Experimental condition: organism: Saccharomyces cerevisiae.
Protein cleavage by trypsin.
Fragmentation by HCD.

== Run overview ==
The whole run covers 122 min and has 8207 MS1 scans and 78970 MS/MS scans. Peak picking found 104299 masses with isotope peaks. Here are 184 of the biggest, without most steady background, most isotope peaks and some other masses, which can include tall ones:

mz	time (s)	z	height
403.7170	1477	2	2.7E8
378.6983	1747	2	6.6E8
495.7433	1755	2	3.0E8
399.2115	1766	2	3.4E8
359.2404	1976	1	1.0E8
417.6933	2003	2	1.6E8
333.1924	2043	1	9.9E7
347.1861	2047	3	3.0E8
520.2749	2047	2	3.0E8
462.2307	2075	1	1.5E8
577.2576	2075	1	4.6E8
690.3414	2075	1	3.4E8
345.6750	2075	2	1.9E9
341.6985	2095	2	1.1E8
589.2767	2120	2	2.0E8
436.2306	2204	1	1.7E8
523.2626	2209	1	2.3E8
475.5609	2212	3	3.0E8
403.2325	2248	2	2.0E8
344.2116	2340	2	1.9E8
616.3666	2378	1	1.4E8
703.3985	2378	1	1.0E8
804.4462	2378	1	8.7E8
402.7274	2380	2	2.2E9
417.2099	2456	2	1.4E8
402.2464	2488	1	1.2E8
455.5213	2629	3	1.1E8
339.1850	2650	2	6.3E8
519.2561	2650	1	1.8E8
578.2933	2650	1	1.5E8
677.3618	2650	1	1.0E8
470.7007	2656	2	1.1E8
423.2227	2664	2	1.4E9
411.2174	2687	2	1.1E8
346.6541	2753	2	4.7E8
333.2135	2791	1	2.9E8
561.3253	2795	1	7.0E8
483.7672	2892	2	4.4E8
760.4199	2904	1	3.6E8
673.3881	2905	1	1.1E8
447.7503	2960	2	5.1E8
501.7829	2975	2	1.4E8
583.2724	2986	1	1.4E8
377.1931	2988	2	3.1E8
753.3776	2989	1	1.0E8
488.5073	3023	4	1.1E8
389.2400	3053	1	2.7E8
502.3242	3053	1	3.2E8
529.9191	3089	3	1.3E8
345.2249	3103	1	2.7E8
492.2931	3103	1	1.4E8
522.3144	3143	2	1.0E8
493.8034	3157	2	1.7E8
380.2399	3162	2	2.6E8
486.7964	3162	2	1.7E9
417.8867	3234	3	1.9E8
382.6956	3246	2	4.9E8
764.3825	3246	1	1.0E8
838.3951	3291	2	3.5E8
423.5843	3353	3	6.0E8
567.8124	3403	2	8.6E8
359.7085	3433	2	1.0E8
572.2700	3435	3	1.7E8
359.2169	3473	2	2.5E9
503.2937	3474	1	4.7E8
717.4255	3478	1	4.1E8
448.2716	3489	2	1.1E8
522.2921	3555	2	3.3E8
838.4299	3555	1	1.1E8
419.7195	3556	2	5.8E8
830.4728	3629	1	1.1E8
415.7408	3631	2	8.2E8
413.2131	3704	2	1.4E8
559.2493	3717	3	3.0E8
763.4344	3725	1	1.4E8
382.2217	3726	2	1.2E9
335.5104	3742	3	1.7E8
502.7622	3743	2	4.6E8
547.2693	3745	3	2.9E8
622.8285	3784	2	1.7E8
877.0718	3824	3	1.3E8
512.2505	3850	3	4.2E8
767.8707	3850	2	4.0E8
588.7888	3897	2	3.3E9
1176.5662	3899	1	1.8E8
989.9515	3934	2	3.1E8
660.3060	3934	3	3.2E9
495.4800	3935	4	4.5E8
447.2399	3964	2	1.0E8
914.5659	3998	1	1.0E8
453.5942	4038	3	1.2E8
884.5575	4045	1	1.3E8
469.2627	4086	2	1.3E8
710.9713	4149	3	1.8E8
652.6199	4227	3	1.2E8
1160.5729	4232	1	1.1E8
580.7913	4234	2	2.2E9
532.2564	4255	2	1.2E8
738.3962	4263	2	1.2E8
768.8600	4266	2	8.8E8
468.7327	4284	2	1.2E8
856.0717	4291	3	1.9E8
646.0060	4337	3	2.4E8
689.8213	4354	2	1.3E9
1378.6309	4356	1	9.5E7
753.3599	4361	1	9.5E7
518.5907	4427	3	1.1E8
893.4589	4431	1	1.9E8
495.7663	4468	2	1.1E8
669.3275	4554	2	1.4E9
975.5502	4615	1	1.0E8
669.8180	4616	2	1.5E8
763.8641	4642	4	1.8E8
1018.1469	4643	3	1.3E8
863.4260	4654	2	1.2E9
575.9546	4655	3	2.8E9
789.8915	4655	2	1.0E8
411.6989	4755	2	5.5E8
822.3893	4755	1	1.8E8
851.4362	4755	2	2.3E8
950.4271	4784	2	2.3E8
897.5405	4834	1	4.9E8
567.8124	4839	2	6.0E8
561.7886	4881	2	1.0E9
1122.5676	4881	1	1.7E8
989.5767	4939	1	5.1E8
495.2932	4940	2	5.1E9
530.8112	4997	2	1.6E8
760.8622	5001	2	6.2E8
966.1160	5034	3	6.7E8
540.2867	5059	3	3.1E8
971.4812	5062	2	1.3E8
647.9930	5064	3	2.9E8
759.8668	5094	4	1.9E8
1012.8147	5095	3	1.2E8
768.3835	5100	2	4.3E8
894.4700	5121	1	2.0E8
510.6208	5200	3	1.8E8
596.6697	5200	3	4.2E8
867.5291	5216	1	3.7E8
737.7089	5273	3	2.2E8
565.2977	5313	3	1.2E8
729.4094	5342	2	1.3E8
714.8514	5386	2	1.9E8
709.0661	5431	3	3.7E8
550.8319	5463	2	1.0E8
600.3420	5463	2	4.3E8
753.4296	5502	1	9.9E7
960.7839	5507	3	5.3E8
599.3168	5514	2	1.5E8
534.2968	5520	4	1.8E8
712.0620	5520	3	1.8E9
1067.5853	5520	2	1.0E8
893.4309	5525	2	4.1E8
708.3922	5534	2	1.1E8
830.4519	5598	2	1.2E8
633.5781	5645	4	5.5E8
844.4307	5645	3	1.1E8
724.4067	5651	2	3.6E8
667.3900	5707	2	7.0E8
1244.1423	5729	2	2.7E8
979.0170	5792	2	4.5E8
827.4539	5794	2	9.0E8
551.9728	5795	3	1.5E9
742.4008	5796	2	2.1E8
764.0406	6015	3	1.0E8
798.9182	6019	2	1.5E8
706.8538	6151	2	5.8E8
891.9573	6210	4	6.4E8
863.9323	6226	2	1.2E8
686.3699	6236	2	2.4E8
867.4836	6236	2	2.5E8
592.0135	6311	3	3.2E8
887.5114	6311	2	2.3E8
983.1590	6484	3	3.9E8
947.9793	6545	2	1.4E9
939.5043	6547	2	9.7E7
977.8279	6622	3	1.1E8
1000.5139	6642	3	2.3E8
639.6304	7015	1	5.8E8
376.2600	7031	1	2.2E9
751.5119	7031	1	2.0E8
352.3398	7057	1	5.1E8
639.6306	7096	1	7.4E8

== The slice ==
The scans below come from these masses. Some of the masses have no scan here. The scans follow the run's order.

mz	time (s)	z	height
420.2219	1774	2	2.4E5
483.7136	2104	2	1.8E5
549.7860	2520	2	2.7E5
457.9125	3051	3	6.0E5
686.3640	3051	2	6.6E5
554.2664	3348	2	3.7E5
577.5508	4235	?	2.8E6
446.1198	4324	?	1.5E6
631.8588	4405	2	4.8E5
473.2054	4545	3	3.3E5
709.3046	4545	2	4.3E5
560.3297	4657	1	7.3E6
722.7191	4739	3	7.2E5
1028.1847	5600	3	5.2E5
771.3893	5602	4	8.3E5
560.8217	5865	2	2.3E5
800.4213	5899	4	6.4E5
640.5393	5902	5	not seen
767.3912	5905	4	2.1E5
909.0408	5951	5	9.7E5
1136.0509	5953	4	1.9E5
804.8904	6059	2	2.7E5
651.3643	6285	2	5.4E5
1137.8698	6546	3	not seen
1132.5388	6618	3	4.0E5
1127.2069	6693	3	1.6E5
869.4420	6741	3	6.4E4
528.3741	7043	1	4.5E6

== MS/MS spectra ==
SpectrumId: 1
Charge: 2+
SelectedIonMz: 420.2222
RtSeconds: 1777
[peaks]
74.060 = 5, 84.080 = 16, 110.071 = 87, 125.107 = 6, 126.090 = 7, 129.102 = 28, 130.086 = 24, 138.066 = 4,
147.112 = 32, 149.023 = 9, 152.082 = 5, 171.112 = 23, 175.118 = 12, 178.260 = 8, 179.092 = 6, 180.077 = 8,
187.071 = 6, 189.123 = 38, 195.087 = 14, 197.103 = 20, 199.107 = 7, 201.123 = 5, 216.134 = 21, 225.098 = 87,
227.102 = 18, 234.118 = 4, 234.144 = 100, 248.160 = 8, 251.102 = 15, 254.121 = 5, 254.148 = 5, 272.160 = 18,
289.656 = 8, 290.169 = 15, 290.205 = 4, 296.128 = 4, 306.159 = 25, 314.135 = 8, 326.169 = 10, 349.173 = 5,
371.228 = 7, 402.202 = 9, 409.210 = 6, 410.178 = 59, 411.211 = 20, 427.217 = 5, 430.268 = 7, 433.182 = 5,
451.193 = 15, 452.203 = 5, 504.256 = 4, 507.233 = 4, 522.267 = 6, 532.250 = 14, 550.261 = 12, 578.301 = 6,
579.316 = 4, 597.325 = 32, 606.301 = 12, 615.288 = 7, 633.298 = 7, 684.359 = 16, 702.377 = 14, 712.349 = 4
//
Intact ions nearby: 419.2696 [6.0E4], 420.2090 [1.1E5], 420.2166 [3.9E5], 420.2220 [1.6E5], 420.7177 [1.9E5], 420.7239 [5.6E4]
Fragment ions:
147.112	y1
234.144	y2
430.268	y4
702.377	y7
195.087	b2
410.178	b4
507.233	b5
254.121	b5++
606.301	b6
129.102	y1-H2O
130.086	y1-NH3
216.134	y2-H2O
684.359	y7-H2O
578.301	a6
411.211	p-H2O++
74.060	imm. T
84.080	imm. K-NH3
110.071	imm. H
Peptide call: HGTNPVSK (0.99)

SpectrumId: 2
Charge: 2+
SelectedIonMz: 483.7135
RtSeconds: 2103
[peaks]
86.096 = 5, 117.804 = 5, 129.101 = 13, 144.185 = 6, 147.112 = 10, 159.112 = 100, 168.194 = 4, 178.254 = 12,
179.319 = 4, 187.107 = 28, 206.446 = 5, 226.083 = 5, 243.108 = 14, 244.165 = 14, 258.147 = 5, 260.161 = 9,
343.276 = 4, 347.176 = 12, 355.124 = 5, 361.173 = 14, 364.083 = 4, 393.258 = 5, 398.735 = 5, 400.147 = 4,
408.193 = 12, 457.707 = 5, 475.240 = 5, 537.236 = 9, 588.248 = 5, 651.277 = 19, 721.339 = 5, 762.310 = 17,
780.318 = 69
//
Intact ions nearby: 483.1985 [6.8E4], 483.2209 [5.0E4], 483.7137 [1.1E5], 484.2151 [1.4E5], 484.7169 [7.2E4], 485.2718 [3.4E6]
Fragment ions:
147.112	y1
408.193	y3
537.236	y4
651.277	y5
780.318	y6
187.107	b2
129.101	y1-H2O
762.310	y6-H2O
159.112	a2
Peptide call: SVENEC[+71.0371]SK (0.90)

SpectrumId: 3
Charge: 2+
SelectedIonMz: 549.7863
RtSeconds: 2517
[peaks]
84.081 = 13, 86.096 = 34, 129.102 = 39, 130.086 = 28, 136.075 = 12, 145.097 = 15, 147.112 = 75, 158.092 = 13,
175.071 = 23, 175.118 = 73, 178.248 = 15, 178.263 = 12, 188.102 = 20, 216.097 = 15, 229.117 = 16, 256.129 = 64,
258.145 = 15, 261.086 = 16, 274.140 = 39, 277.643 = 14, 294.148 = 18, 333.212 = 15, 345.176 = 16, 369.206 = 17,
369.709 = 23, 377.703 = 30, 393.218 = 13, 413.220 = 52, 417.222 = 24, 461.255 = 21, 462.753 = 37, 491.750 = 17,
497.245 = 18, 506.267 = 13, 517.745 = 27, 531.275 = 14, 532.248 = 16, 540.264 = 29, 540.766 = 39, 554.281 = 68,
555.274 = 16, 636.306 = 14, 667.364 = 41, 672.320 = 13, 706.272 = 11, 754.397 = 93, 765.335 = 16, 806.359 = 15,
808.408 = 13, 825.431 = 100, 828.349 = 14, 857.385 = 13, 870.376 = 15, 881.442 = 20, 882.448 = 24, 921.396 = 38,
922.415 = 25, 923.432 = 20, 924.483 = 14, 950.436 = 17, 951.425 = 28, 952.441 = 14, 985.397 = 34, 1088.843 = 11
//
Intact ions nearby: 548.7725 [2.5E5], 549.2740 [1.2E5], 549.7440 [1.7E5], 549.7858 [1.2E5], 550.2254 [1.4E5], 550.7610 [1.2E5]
Fragment ions:
175.118	y1
417.222	y3
554.281	y4
667.364	y5
754.397	y6
377.703	y6++
825.431	y7
413.220	y7++
462.753	y8++
506.267	y9++
175.071	b2
274.140	b3
345.176	b4
158.092	y1-NH3
808.408	y7-NH3
256.129	b3-H2O
258.145	SVA internal
86.096	imm. L/I
Peptide call: SSVASIHNQR (0.99)

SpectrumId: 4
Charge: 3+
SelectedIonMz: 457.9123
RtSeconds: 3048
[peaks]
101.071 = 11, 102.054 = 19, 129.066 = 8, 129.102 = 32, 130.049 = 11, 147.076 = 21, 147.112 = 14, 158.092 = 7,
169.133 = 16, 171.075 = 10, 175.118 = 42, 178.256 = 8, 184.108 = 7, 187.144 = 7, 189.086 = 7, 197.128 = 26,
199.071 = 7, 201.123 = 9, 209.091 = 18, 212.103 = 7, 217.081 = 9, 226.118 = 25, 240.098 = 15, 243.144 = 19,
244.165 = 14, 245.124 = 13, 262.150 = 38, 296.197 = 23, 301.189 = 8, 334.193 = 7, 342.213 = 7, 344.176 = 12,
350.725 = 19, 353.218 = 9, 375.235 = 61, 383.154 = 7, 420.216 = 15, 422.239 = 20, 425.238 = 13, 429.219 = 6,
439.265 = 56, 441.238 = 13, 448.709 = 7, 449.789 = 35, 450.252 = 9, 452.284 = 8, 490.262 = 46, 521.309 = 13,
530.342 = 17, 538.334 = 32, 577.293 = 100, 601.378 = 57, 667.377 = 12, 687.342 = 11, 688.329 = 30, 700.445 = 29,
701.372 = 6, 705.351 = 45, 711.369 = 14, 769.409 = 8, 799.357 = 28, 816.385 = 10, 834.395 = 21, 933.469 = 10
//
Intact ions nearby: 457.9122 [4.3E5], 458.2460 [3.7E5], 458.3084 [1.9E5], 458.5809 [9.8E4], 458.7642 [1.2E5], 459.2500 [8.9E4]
Fragment ions:
175.118	y1
262.150	y2
375.235	y3
490.262	y4
577.293	y5
705.351	y6
834.395	y7
933.469	y8
243.144	b2
439.265	b4
538.334	b5
667.377	b6
334.193	b6++
158.092	y1-NH3
245.124	y2-NH3
687.342	y6-H2O
688.329	y6-NH3
344.176	y6-H2O++
816.385	y7-H2O
226.118	b2-NH3
422.239	b4-NH3
521.309	b5-NH3
169.133	PV-CO internal
197.128	PV internal
201.123	IS internal
296.197	PVV internal
425.238	PVVE internal
101.071	imm. Q
102.054	imm. E
Peptide call: NKPVVEQSDISR (0.99)

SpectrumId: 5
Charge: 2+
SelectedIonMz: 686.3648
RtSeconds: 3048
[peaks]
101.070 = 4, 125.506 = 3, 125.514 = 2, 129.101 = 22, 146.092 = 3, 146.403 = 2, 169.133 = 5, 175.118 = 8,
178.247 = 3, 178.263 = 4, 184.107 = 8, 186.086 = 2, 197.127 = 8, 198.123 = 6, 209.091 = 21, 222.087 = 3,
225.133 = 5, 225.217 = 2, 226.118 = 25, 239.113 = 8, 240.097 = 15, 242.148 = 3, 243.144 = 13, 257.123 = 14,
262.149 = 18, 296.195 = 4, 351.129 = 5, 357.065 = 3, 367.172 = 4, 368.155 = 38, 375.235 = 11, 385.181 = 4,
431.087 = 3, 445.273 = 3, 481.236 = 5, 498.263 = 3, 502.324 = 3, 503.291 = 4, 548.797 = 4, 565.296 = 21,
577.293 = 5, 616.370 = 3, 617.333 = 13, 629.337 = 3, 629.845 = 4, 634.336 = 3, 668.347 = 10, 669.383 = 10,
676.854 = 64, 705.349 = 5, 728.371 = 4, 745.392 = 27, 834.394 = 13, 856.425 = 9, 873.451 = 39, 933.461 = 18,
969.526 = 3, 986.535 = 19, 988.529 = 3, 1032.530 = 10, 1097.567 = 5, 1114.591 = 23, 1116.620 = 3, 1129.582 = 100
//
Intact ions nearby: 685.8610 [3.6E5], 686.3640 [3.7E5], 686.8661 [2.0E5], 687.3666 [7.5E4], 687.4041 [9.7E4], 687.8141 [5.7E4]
The same neutral mass as scan 4, at another charge and at about the same time. Recurring here: that scan's b2, y1, y2, y3, y5, y6, y7 and y8.
Fragment ions:
175.118	y1
262.149	y2
375.235	y3
577.293	y5
705.349	y6
834.394	y7
933.461	y8
1032.530	y9
1129.582	y10
565.296	y10++
629.337	y11++
243.144	b2
225.133	b2-H2O
226.118	b2-NH3
296.195	PVV internal
101.070	imm. Q
Peptide call: NKPVVEQSDISR (0.99)
Probable co-eluting peptide: QQQLQQNQISR, 2+, precursor 685.86. Ions: b2 257.123, b3 385.181, b4 498.263, y4 503.291, y5 617.333, y6 745.392, y7 873.451, y8 986.535, y9 1114.591

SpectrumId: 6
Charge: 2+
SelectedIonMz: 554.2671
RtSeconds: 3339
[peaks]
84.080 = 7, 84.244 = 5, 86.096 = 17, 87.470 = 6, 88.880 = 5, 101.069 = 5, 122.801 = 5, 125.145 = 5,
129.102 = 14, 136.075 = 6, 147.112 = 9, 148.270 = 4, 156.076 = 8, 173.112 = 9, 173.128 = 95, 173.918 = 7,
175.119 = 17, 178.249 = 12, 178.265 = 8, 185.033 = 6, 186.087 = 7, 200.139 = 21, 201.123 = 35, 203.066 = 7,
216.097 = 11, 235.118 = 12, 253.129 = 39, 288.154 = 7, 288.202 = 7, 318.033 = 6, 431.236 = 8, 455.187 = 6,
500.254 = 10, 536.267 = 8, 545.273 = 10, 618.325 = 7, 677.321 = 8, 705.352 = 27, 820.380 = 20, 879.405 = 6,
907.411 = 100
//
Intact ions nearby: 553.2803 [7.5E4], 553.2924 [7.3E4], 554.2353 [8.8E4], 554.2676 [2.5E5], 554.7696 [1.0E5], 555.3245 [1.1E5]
Fragment ions:
175.119	y1
288.202	y2
618.325	y5
705.352	y6
820.380	y7
907.411	y8
201.123	b2
288.154	b3
173.128	a2
203.066	SD internal
86.096	imm. L/I
Peptide call: SLSDSNSELR (0.99)

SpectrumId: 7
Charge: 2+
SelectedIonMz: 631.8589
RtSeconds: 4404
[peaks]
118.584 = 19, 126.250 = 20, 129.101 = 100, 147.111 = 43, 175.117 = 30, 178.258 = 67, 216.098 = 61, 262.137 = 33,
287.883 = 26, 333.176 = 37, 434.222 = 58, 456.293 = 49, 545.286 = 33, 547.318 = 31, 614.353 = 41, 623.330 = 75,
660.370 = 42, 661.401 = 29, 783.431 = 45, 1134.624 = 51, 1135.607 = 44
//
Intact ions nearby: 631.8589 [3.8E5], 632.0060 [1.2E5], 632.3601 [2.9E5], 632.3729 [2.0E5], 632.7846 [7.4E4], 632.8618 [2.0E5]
Fragment ions:
147.111	y1
262.137	y2
333.176	y3
434.222	y4
547.318	y5
1134.624	y10
129.101	y1-H2O
Peptide call: KFNNVLLTADK (0.99)

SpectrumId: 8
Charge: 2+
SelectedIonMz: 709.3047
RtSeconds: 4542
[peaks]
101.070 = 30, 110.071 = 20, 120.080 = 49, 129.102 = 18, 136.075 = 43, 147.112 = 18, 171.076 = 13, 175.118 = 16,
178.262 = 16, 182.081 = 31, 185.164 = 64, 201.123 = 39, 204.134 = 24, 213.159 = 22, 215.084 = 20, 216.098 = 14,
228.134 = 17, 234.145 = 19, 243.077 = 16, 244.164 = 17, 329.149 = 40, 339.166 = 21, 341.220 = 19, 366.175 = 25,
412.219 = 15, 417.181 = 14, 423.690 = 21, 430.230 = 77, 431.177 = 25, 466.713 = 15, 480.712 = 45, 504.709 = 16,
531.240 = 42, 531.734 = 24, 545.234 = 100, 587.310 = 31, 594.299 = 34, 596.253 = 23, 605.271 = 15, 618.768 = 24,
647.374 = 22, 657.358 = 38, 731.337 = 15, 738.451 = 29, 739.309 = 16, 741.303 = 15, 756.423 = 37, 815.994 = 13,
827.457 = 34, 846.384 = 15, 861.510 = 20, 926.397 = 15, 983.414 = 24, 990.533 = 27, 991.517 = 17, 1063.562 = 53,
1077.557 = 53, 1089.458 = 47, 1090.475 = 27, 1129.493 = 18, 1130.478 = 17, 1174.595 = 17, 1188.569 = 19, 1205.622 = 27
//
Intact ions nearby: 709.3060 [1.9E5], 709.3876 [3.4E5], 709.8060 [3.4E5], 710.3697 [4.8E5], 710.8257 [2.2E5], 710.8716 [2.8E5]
Fragment ions:
182.081	y1
329.149	y2
366.175	b3
731.337	b6
423.690	b7++
480.712	b8++
1089.458	b9
545.234	b9++
618.768	b10++
201.123	a2
110.071	imm. H
120.080	imm. F
136.075	imm. Y
Peptide call: DLHVEHDNEFY (0.99)

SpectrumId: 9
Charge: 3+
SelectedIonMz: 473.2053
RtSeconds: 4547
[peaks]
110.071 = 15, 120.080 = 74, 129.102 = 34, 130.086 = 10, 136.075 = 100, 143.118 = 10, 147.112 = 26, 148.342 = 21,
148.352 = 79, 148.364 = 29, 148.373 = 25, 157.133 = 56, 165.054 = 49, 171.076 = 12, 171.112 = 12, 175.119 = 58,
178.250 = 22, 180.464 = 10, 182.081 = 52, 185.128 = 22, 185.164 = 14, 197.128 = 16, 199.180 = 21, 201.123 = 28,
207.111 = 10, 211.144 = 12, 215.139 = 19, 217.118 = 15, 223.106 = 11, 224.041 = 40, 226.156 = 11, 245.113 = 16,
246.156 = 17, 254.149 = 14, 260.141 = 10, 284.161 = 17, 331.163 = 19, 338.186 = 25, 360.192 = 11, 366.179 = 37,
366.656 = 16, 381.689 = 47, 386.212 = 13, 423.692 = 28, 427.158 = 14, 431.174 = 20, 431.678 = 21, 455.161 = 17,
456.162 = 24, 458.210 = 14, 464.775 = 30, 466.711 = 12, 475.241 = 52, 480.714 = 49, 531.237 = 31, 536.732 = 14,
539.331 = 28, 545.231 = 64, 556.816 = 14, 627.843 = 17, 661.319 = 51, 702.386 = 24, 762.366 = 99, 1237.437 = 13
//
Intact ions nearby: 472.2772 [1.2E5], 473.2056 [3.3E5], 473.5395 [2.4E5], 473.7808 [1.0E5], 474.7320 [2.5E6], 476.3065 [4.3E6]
The same neutral mass as scan 8, in a different charge state and at about the same time. Shared peaks include that scan's b3, b7++, b8++, b9++ and y1.
Fragment ions:
182.081	y1
366.179	b3
423.692	b7++
480.714	b8++
545.231	b9++
201.123	a2
338.186	a3
110.071	imm. H
120.080	imm. F
136.075	imm. Y
Peptide call: DLHVEHDNEFY (0.98)

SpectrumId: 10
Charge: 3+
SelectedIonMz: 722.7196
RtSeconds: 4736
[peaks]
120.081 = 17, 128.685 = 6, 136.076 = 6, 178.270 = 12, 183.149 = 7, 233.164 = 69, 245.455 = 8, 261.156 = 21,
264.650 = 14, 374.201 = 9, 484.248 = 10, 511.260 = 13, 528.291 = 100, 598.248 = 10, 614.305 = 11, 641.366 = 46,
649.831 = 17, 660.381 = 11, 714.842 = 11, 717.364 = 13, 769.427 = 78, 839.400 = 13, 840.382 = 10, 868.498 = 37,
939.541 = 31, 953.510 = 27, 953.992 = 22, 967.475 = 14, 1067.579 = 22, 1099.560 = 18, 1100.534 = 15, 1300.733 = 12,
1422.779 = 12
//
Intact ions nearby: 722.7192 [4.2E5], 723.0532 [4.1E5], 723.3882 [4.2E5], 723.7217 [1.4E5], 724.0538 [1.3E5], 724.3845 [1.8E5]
Fragment ions:
528.291	y4
264.650	y4++
641.366	y5
769.427	y6
868.498	y7
939.541	y8
1067.579	y9
1422.779	y12
953.510	y17++
261.156	b2
1099.560	b10
614.305	b11++
649.831	b12++
511.260	y4-NH3
233.164	a2
484.248	NLQQ internal
120.081	imm. F
Peptide call: FISSTAHNLQQAVQLPQQR (0.90)

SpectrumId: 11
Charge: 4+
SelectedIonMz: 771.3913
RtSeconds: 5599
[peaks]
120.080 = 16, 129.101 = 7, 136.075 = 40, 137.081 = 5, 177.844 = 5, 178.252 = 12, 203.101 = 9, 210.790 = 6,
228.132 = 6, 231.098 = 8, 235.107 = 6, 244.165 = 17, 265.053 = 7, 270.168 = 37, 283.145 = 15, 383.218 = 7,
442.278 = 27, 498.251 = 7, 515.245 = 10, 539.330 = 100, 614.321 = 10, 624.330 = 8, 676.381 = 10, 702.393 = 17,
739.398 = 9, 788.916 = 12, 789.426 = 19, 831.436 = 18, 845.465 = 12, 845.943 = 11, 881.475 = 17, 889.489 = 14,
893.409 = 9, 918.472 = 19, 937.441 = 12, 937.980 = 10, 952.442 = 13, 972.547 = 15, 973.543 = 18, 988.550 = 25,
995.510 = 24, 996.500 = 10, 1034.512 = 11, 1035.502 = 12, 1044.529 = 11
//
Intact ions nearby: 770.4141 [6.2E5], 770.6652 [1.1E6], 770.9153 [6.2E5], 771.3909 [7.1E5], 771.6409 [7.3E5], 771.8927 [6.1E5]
Fragment ions:
442.278	y4
539.330	y5
270.168	y5++
702.393	y6
831.436	y7
918.472	y8
515.245	b6
614.321	b7
889.489	b9
988.550	b10
235.107	FS internal
120.080	imm. F
136.075	imm. Y
Peptide call: SGDAALVKFVPSKPM[+15.9949]C[+71.0371]VEAFSEYPPLGR (0.90)

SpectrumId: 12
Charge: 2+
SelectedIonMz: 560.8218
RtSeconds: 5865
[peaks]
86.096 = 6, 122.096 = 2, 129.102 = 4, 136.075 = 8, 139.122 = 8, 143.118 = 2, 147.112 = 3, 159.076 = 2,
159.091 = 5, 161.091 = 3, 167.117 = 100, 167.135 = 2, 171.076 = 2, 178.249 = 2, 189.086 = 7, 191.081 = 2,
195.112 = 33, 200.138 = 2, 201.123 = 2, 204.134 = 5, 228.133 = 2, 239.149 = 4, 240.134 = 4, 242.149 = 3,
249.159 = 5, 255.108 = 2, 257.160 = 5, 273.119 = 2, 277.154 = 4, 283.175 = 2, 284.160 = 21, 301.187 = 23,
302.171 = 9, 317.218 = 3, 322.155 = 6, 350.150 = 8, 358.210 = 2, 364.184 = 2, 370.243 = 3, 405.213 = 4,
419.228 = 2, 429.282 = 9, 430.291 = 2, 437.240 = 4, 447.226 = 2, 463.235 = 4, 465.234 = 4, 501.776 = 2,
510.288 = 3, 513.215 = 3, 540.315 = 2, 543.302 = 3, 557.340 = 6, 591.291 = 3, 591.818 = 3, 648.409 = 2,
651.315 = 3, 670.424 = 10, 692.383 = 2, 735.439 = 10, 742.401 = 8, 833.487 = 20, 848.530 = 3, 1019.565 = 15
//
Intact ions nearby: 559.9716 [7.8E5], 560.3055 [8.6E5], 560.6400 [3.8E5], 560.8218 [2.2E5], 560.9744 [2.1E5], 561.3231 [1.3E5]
Fragment ions:
147.112	y1
204.134	y2
317.218	y3
648.409	y6
735.439	y7
848.530	y8
159.076	b2
273.119	b3
129.102	y1-H2O
255.108	b3-H2O
86.096	imm. L/I
Peptide call: GTNLSAFILGK (0.90)

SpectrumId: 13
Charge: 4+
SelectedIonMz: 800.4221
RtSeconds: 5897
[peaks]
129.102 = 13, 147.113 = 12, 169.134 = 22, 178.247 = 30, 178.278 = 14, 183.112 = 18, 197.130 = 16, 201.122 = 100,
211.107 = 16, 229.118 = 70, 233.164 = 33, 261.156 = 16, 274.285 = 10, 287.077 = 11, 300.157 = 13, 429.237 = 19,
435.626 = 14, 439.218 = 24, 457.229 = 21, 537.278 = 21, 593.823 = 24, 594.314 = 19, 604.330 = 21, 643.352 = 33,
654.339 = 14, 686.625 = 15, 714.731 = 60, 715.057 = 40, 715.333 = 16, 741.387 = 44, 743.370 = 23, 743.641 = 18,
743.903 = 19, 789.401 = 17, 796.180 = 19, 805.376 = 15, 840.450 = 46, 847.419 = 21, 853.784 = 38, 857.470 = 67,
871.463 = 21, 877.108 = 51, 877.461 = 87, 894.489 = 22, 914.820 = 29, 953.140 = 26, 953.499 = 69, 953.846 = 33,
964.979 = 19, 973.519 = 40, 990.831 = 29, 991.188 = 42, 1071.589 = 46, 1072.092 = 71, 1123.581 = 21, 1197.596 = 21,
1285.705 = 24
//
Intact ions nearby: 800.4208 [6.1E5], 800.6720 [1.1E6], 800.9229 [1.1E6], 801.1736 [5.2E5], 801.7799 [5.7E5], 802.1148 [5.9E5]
Fragment ions:
147.113	y1
604.330	y5
741.387	y6
840.450	y7
1197.596	y10
877.108	y24+++
914.820	y25+++
229.118	b2
457.229	b4
1123.581	b21++
129.102	y1-H2O
211.107	b2-H2O
439.218	b4-H2O
871.463	b17-H2O++
201.122	a2
429.237	a4
796.180	p-NH3++++
300.157	DIA internal
Peptide call: EVLDIAAAHVRPGITTDELDEIVHNETIK (0.90)

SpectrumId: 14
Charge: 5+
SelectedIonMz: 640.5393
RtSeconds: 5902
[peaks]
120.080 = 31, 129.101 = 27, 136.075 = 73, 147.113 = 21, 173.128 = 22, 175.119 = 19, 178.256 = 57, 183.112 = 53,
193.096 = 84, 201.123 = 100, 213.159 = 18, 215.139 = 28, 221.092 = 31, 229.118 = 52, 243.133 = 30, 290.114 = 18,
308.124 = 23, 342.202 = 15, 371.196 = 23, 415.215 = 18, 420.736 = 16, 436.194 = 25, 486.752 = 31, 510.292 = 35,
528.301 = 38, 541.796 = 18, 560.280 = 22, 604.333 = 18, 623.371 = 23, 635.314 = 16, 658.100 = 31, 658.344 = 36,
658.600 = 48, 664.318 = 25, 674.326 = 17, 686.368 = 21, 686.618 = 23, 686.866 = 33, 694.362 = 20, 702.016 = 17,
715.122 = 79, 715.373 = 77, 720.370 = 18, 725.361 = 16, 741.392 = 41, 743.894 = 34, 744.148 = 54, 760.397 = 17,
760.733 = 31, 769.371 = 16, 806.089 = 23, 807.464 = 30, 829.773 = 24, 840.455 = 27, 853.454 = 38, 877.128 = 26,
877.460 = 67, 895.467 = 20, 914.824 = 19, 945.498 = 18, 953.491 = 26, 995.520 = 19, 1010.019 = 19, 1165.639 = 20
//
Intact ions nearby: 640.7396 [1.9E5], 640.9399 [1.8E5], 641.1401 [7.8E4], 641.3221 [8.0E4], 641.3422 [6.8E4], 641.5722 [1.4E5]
The same neutral mass as scan 13, in a different charge state and at about the same time. The peaks in common include that scan's b2, y1, y5, y6, y7, y24+++ and y25+++.
Fragment ions:
147.113	y1
604.333	y5
741.392	y6
371.196	y6++
840.455	y7
420.736	y7++
541.796	y9++
720.370	y12++
760.397	y20+++
806.089	y21+++
829.773	y22+++
853.454	y23+++
877.128	y24+++
914.824	y25+++
229.118	b2
342.202	b3
129.101	y1-H2O
769.371	y13-NH3++
201.123	a2
760.733	y20+++ isotope
877.460	y24+++ isotope
Peptide call: EVLDIAAAHVRPGITTDELDEIVHNETIK (0.99)

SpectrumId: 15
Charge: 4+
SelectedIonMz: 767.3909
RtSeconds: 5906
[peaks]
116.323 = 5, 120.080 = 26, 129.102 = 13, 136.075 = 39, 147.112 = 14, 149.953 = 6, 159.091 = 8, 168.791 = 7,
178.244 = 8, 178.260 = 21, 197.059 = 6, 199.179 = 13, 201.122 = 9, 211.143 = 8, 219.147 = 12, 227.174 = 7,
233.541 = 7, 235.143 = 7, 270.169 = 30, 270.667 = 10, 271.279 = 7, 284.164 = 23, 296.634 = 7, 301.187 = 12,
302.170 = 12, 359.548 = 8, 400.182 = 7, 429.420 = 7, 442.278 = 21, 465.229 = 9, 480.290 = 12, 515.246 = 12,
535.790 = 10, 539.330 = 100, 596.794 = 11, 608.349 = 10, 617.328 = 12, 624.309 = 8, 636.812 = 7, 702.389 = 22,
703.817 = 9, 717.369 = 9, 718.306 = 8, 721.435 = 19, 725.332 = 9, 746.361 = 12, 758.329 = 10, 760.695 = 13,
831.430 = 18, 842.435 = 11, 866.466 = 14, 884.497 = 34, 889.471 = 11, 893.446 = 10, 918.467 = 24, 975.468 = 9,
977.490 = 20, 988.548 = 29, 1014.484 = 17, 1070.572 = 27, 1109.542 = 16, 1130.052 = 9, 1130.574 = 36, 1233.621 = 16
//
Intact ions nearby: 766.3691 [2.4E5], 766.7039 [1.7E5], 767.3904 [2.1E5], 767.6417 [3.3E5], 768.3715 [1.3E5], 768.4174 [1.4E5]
Compared with scan 11, this peptide measures about 16.00 Da lighter. Recurring here: scan 11's b9, b10, y4, y5, y5++, y6, y7 and y8.
Fragment ions:
442.278	y4
539.330	y5
270.169	y5++
702.389	y6
831.430	y7
918.467	y8
515.246	b6
889.471	b9
988.548	b10
624.309	y11-H2O++
120.080	imm. F
136.075	imm. Y
Peptide call: SGDAALVKFVPSKPMC[+71.0371]VEAFSEYPPLGR (0.90)

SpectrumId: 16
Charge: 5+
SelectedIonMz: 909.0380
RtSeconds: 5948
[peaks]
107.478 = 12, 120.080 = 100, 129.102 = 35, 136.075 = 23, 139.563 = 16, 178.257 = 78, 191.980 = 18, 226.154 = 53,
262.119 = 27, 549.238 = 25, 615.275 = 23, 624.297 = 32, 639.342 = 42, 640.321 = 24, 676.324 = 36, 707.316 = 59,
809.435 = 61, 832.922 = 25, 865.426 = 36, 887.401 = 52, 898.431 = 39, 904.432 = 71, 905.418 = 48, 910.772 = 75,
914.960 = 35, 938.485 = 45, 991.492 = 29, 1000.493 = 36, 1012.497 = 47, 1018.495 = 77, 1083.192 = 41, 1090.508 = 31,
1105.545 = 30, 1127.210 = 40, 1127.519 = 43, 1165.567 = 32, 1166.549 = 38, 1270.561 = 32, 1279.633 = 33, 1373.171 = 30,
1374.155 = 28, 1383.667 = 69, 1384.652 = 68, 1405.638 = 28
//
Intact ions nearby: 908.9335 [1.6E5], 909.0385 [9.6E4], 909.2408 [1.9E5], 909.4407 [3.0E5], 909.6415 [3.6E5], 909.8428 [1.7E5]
Fragment ions:
639.342	y5
809.435	y7
938.485	y8
904.432	y23+++
549.238	b4
707.316	b6
905.418	b8
1018.495	b9
1165.567	b10
1279.633	b11
640.321	b11++
129.102	y1-H2O
1166.549	y20-NH3++
887.401	b8-H2O
1000.493	b9-H2O
226.154	PK internal
262.119	FN internal
120.080	imm. F
136.075	imm. Y
Peptide call: YFTHASPTLFNAGTPKPQM[+15.9949]SSC[+71.0371]FLVAM[+15.9949]KEDSIEGIYDTLK (0.90)

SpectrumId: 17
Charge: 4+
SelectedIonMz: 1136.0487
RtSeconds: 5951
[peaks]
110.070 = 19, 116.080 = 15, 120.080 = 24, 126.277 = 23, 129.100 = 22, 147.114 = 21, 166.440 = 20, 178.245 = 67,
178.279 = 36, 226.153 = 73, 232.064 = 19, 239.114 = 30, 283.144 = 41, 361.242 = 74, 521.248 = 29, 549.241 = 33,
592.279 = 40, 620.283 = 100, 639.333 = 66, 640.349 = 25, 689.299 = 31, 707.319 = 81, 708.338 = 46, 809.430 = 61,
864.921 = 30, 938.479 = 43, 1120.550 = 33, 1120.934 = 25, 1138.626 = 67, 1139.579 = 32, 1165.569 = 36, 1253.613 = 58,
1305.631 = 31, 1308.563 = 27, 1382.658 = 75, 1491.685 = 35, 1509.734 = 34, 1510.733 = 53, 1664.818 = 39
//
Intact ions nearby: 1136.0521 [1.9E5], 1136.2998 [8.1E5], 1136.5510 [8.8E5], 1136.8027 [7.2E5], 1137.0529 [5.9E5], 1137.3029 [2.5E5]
The same neutral mass as scan 16, in a different charge state and at about the same time. The peaks in common include scan 16's b4, b6, b10, y5, y7 and y8.
Fragment ions:
147.114	y1
361.242	y3
639.333	y5
809.430	y7
938.479	y8
1253.613	y11
1382.658	y12
864.921	y15++
549.241	b4
620.283	b5
707.319	b6
1165.569	b10
129.100	y1-H2O
689.299	b6-H2O
1491.685	b14-NH3
283.144	a2
521.248	a4
226.153	PK internal
239.114	TH internal
110.070	imm. H
120.080	imm. F
Peptide call: YFTHASPTLFNAGTPKPQM[+15.9949]SSC[+71.0371]FLVAM[+15.9949]KEDSIEGIYDTLK (0.90)

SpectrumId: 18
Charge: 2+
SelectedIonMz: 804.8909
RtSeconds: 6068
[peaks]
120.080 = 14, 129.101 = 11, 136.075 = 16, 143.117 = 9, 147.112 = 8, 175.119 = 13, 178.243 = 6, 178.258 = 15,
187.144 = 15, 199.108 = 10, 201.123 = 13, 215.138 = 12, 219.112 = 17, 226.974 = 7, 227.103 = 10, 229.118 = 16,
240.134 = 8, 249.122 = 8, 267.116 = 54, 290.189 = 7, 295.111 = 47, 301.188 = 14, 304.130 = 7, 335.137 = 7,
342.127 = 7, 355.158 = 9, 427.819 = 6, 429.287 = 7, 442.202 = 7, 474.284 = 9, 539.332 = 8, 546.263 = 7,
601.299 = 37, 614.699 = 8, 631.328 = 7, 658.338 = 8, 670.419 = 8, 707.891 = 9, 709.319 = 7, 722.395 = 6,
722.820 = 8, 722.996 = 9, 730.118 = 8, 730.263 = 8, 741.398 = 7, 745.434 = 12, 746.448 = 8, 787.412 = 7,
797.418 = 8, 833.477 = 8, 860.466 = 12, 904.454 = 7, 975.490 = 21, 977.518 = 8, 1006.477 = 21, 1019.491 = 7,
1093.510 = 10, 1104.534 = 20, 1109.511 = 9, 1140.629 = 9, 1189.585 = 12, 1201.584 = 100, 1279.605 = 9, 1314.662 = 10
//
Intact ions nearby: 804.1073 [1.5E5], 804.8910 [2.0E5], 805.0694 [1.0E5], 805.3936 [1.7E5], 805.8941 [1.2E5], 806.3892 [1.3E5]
Fragment ions:
175.119	y1
474.284	y3
745.434	y6
860.466	y7
975.490	y8
1104.534	y9
1201.584	y10
601.299	y10++
1314.662	y11
295.111	b2
267.116	a2
199.108	PE-CO internal
227.103	PE internal
342.127	PED internal
136.075	imm. Y
Peptide call: YMLPEDDSAIIWR (0.99)

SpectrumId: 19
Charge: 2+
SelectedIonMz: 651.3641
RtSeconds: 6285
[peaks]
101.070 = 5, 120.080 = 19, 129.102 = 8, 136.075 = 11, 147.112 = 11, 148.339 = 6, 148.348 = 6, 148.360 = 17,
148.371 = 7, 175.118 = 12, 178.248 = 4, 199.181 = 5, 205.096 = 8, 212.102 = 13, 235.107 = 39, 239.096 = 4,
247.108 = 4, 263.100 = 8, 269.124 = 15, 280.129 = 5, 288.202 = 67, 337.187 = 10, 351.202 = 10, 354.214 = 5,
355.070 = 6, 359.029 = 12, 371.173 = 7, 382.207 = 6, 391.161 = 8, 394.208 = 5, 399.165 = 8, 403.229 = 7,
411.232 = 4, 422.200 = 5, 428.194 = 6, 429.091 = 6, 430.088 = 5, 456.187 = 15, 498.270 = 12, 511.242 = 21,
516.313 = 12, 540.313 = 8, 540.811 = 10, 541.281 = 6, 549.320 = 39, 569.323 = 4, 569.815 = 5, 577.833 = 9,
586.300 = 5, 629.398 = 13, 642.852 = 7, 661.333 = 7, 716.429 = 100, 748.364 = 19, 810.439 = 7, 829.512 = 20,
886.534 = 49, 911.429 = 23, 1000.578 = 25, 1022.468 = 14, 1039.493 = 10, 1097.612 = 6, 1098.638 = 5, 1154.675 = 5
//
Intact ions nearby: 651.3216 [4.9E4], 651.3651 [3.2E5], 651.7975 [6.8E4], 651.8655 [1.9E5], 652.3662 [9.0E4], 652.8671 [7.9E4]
Fragment ions:
175.118	y1
288.202	y2
403.229	y3
516.313	y4
629.398	y5
716.429	y6
829.512	y7
886.534	y8
1000.578	y9
549.320	y10++
577.833	y11++
205.096	b2
586.300	b6
540.313	y10-H2O++
540.811	y10-NH3++
569.323	y11-NH3++
399.165	b4-NH3
456.187	b5-NH3
642.852	p-NH3++
212.102	PN internal
269.124	GPN internal
382.207	PNGI internal
120.080	imm. F
Peptide call: FGPNGISLLDLR (0.99)
Probable co-eluting peptide: DFQYSYFGFK, 2+, precursor 651.30. Ions: y1 147.112, b2 263.100, y3 351.202, b3 391.161, y4 498.270, y5 661.333, y6 748.364, y7 911.429, y8 1039.493

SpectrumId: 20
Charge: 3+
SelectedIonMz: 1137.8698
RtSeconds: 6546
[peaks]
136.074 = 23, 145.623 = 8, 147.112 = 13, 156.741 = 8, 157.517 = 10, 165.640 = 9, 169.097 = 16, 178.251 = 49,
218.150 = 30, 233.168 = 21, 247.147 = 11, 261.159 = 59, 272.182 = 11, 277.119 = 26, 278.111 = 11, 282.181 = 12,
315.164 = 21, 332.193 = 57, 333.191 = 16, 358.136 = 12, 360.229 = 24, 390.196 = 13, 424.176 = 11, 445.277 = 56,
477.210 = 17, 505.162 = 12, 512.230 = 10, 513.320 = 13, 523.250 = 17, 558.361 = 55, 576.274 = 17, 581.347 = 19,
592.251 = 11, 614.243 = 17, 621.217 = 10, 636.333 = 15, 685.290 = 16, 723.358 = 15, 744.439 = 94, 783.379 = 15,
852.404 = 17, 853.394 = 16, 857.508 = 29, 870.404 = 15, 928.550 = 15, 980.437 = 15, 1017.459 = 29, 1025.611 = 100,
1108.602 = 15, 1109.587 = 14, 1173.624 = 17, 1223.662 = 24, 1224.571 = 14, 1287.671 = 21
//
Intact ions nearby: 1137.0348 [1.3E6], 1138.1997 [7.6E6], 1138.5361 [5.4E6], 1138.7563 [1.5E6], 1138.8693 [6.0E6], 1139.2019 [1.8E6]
Fragment ions:
147.112	y1
218.150	y2
332.193	y3
445.277	y4
558.361	y5
744.439	y6
928.550	y8
1025.611	y9
1287.671	y11
261.159	b2
360.229	b3
636.333	b5
1017.459	b8
315.164	y3-NH3
233.168	a2
169.097	PA internal
277.119	FE internal
278.111	YN internal
282.181	PAI internal
358.136	NQD internal
477.210	AYNQ internal
523.250	FVFE internal
581.347	PAIWL internal
136.074	imm. Y
Peptide call: IFVFEFSM[Oxidation]PSDTSGSAYNQDM[Oxidation]PAIWLLNAK (0.90)

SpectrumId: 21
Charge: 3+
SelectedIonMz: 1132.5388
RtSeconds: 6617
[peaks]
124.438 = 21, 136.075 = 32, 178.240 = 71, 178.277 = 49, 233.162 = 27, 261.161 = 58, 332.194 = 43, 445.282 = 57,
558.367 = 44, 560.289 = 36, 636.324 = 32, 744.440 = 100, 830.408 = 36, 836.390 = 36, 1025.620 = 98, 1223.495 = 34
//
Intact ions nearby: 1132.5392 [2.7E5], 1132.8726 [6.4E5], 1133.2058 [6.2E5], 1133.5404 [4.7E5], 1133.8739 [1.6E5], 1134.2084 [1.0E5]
Fragment ions:
332.194	y3
445.282	y4
558.367	y5
744.440	y6
1025.620	y9
261.161	b2
233.162	a2
136.075	imm. Y
Peptide call: IFVFEFSMPSDTSGSAYNQDM[Oxidation]PAIWLLNAK (0.35); IFVFEFSM[Oxidation]PSDTSGSAYNQDMPAIWLLNAK (0.25)

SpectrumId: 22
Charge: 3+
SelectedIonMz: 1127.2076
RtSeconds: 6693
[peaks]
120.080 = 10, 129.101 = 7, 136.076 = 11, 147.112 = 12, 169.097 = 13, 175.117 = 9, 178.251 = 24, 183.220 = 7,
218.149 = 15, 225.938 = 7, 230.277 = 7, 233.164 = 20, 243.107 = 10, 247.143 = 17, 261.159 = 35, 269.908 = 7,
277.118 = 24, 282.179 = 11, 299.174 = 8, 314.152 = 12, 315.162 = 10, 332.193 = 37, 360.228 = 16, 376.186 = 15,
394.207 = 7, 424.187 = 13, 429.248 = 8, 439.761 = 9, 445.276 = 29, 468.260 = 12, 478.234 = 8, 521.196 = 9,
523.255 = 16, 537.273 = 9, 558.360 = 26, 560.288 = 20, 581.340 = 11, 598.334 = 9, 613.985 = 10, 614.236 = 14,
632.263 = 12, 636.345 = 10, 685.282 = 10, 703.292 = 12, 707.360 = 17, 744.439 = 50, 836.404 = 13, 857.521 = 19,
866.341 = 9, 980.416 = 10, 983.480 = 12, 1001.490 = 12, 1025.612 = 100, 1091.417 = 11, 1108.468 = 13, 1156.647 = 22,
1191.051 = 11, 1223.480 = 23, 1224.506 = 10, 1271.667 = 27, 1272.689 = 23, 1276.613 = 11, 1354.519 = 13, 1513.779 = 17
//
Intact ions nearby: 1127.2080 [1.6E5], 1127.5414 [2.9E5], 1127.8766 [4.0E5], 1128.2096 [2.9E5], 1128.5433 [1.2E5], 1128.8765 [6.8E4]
Against scan 20, this peptide measures about 31.99 Da lighter. Recurring here: scan 20's b3, y1, y2, y3, y4, y5, y6 and y9.
Fragment ions:
147.112	y1
218.149	y2
332.193	y3
445.276	y4
558.360	y5
744.439	y6
857.521	y7
1025.612	y9
1156.647	y10
1271.667	y11
1513.779	y13
261.159	b2
360.228	b3
129.101	y1-H2O
315.162	y3-NH3
233.164	a2
169.097	PA internal
243.107	NQ internal
247.143	FV internal
277.118	FE internal
282.179	PAI internal
376.186	VFE internal
424.187	FEF internal
468.260	PAIW internal
521.196	YNQD internal
523.255	FVFE internal
581.340	PAIWL internal
120.080	imm. F
136.076	imm. Y
Peptide call: IFVFEFSMPSDTSGSAYNQDMPAIWLLNAK (0.99)

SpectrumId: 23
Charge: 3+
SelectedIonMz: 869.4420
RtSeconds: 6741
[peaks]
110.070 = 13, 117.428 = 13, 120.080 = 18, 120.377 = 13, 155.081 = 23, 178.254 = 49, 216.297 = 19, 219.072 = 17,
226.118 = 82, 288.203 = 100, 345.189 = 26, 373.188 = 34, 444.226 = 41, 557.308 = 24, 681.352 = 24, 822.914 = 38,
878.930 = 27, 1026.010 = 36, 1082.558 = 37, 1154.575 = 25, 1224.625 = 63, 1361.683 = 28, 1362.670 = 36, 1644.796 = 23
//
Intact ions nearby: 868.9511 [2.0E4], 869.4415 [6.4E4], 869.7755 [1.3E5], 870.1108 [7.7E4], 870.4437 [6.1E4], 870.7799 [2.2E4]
Fragment ions:
288.203	y2
1224.625	y10
1361.683	y11
681.352	y11++
822.914	y13++
155.081	b2
226.118	b3
373.188	b4
444.226	b5
557.308	b6
878.930	y14-NH3++
345.189	a4
110.070	imm. H
120.080	imm. F
Peptide call: PGAFALYLEPWHADIFDFIDIR (0.90)

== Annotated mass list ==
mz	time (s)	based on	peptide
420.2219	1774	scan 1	HGTNPVSK
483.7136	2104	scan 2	SVENEC[+71.0371]SK
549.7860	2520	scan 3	SSVASIHNQR
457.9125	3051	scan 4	NKPVVEQSDISR
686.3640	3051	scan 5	NKPVVEQSDISR
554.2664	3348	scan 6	SLSDSNSELR
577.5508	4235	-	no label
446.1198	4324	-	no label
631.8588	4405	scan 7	KFNNVLLTADK
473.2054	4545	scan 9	DLHVEHDNEFY
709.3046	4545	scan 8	DLHVEHDNEFY
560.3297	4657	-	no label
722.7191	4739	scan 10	FISSTAHNLQQAVQLPQQR
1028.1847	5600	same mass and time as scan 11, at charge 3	SGDAALVKFVPSKPM[+15.9949]C[+71.0371]VEAFSEYPPLGR
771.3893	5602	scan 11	SGDAALVKFVPSKPM[+15.9949]C[+71.0371]VEAFSEYPPLGR
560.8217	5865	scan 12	GTNLSAFILGK
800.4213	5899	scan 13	EVLDIAAAHVRPGITTDELDEIVHNETIK
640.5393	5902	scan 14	EVLDIAAAHVRPGITTDELDEIVHNETIK
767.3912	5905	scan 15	SGDAALVKFVPSKPMC[+71.0371]VEAFSEYPPLGR
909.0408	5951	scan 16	YFTHASPTLFNAGTPKPQM[+15.9949]SSC[+71.0371]FLVAM[+15.9949]KEDSIEGIYDTLK
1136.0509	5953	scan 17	YFTHASPTLFNAGTPKPQM[+15.9949]SSC[+71.0371]FLVAM[+15.9949]KEDSIEGIYDTLK
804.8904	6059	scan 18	YMLPEDDSAIIWR
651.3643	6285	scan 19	FGPNGISLLDLR
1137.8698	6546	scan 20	IFVFEFSM[Oxidation]PSDTSGSAYNQDM[Oxidation]PAIWLLNAK
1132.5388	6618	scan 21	IFVFEFSMPSDTSGSAYNQDM[Oxidation]PAIWLLNAK (only a guess)
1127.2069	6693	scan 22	IFVFEFSMPSDTSGSAYNQDMPAIWLLNAK
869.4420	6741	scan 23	PGAFALYLEPWHADIFDFIDIR
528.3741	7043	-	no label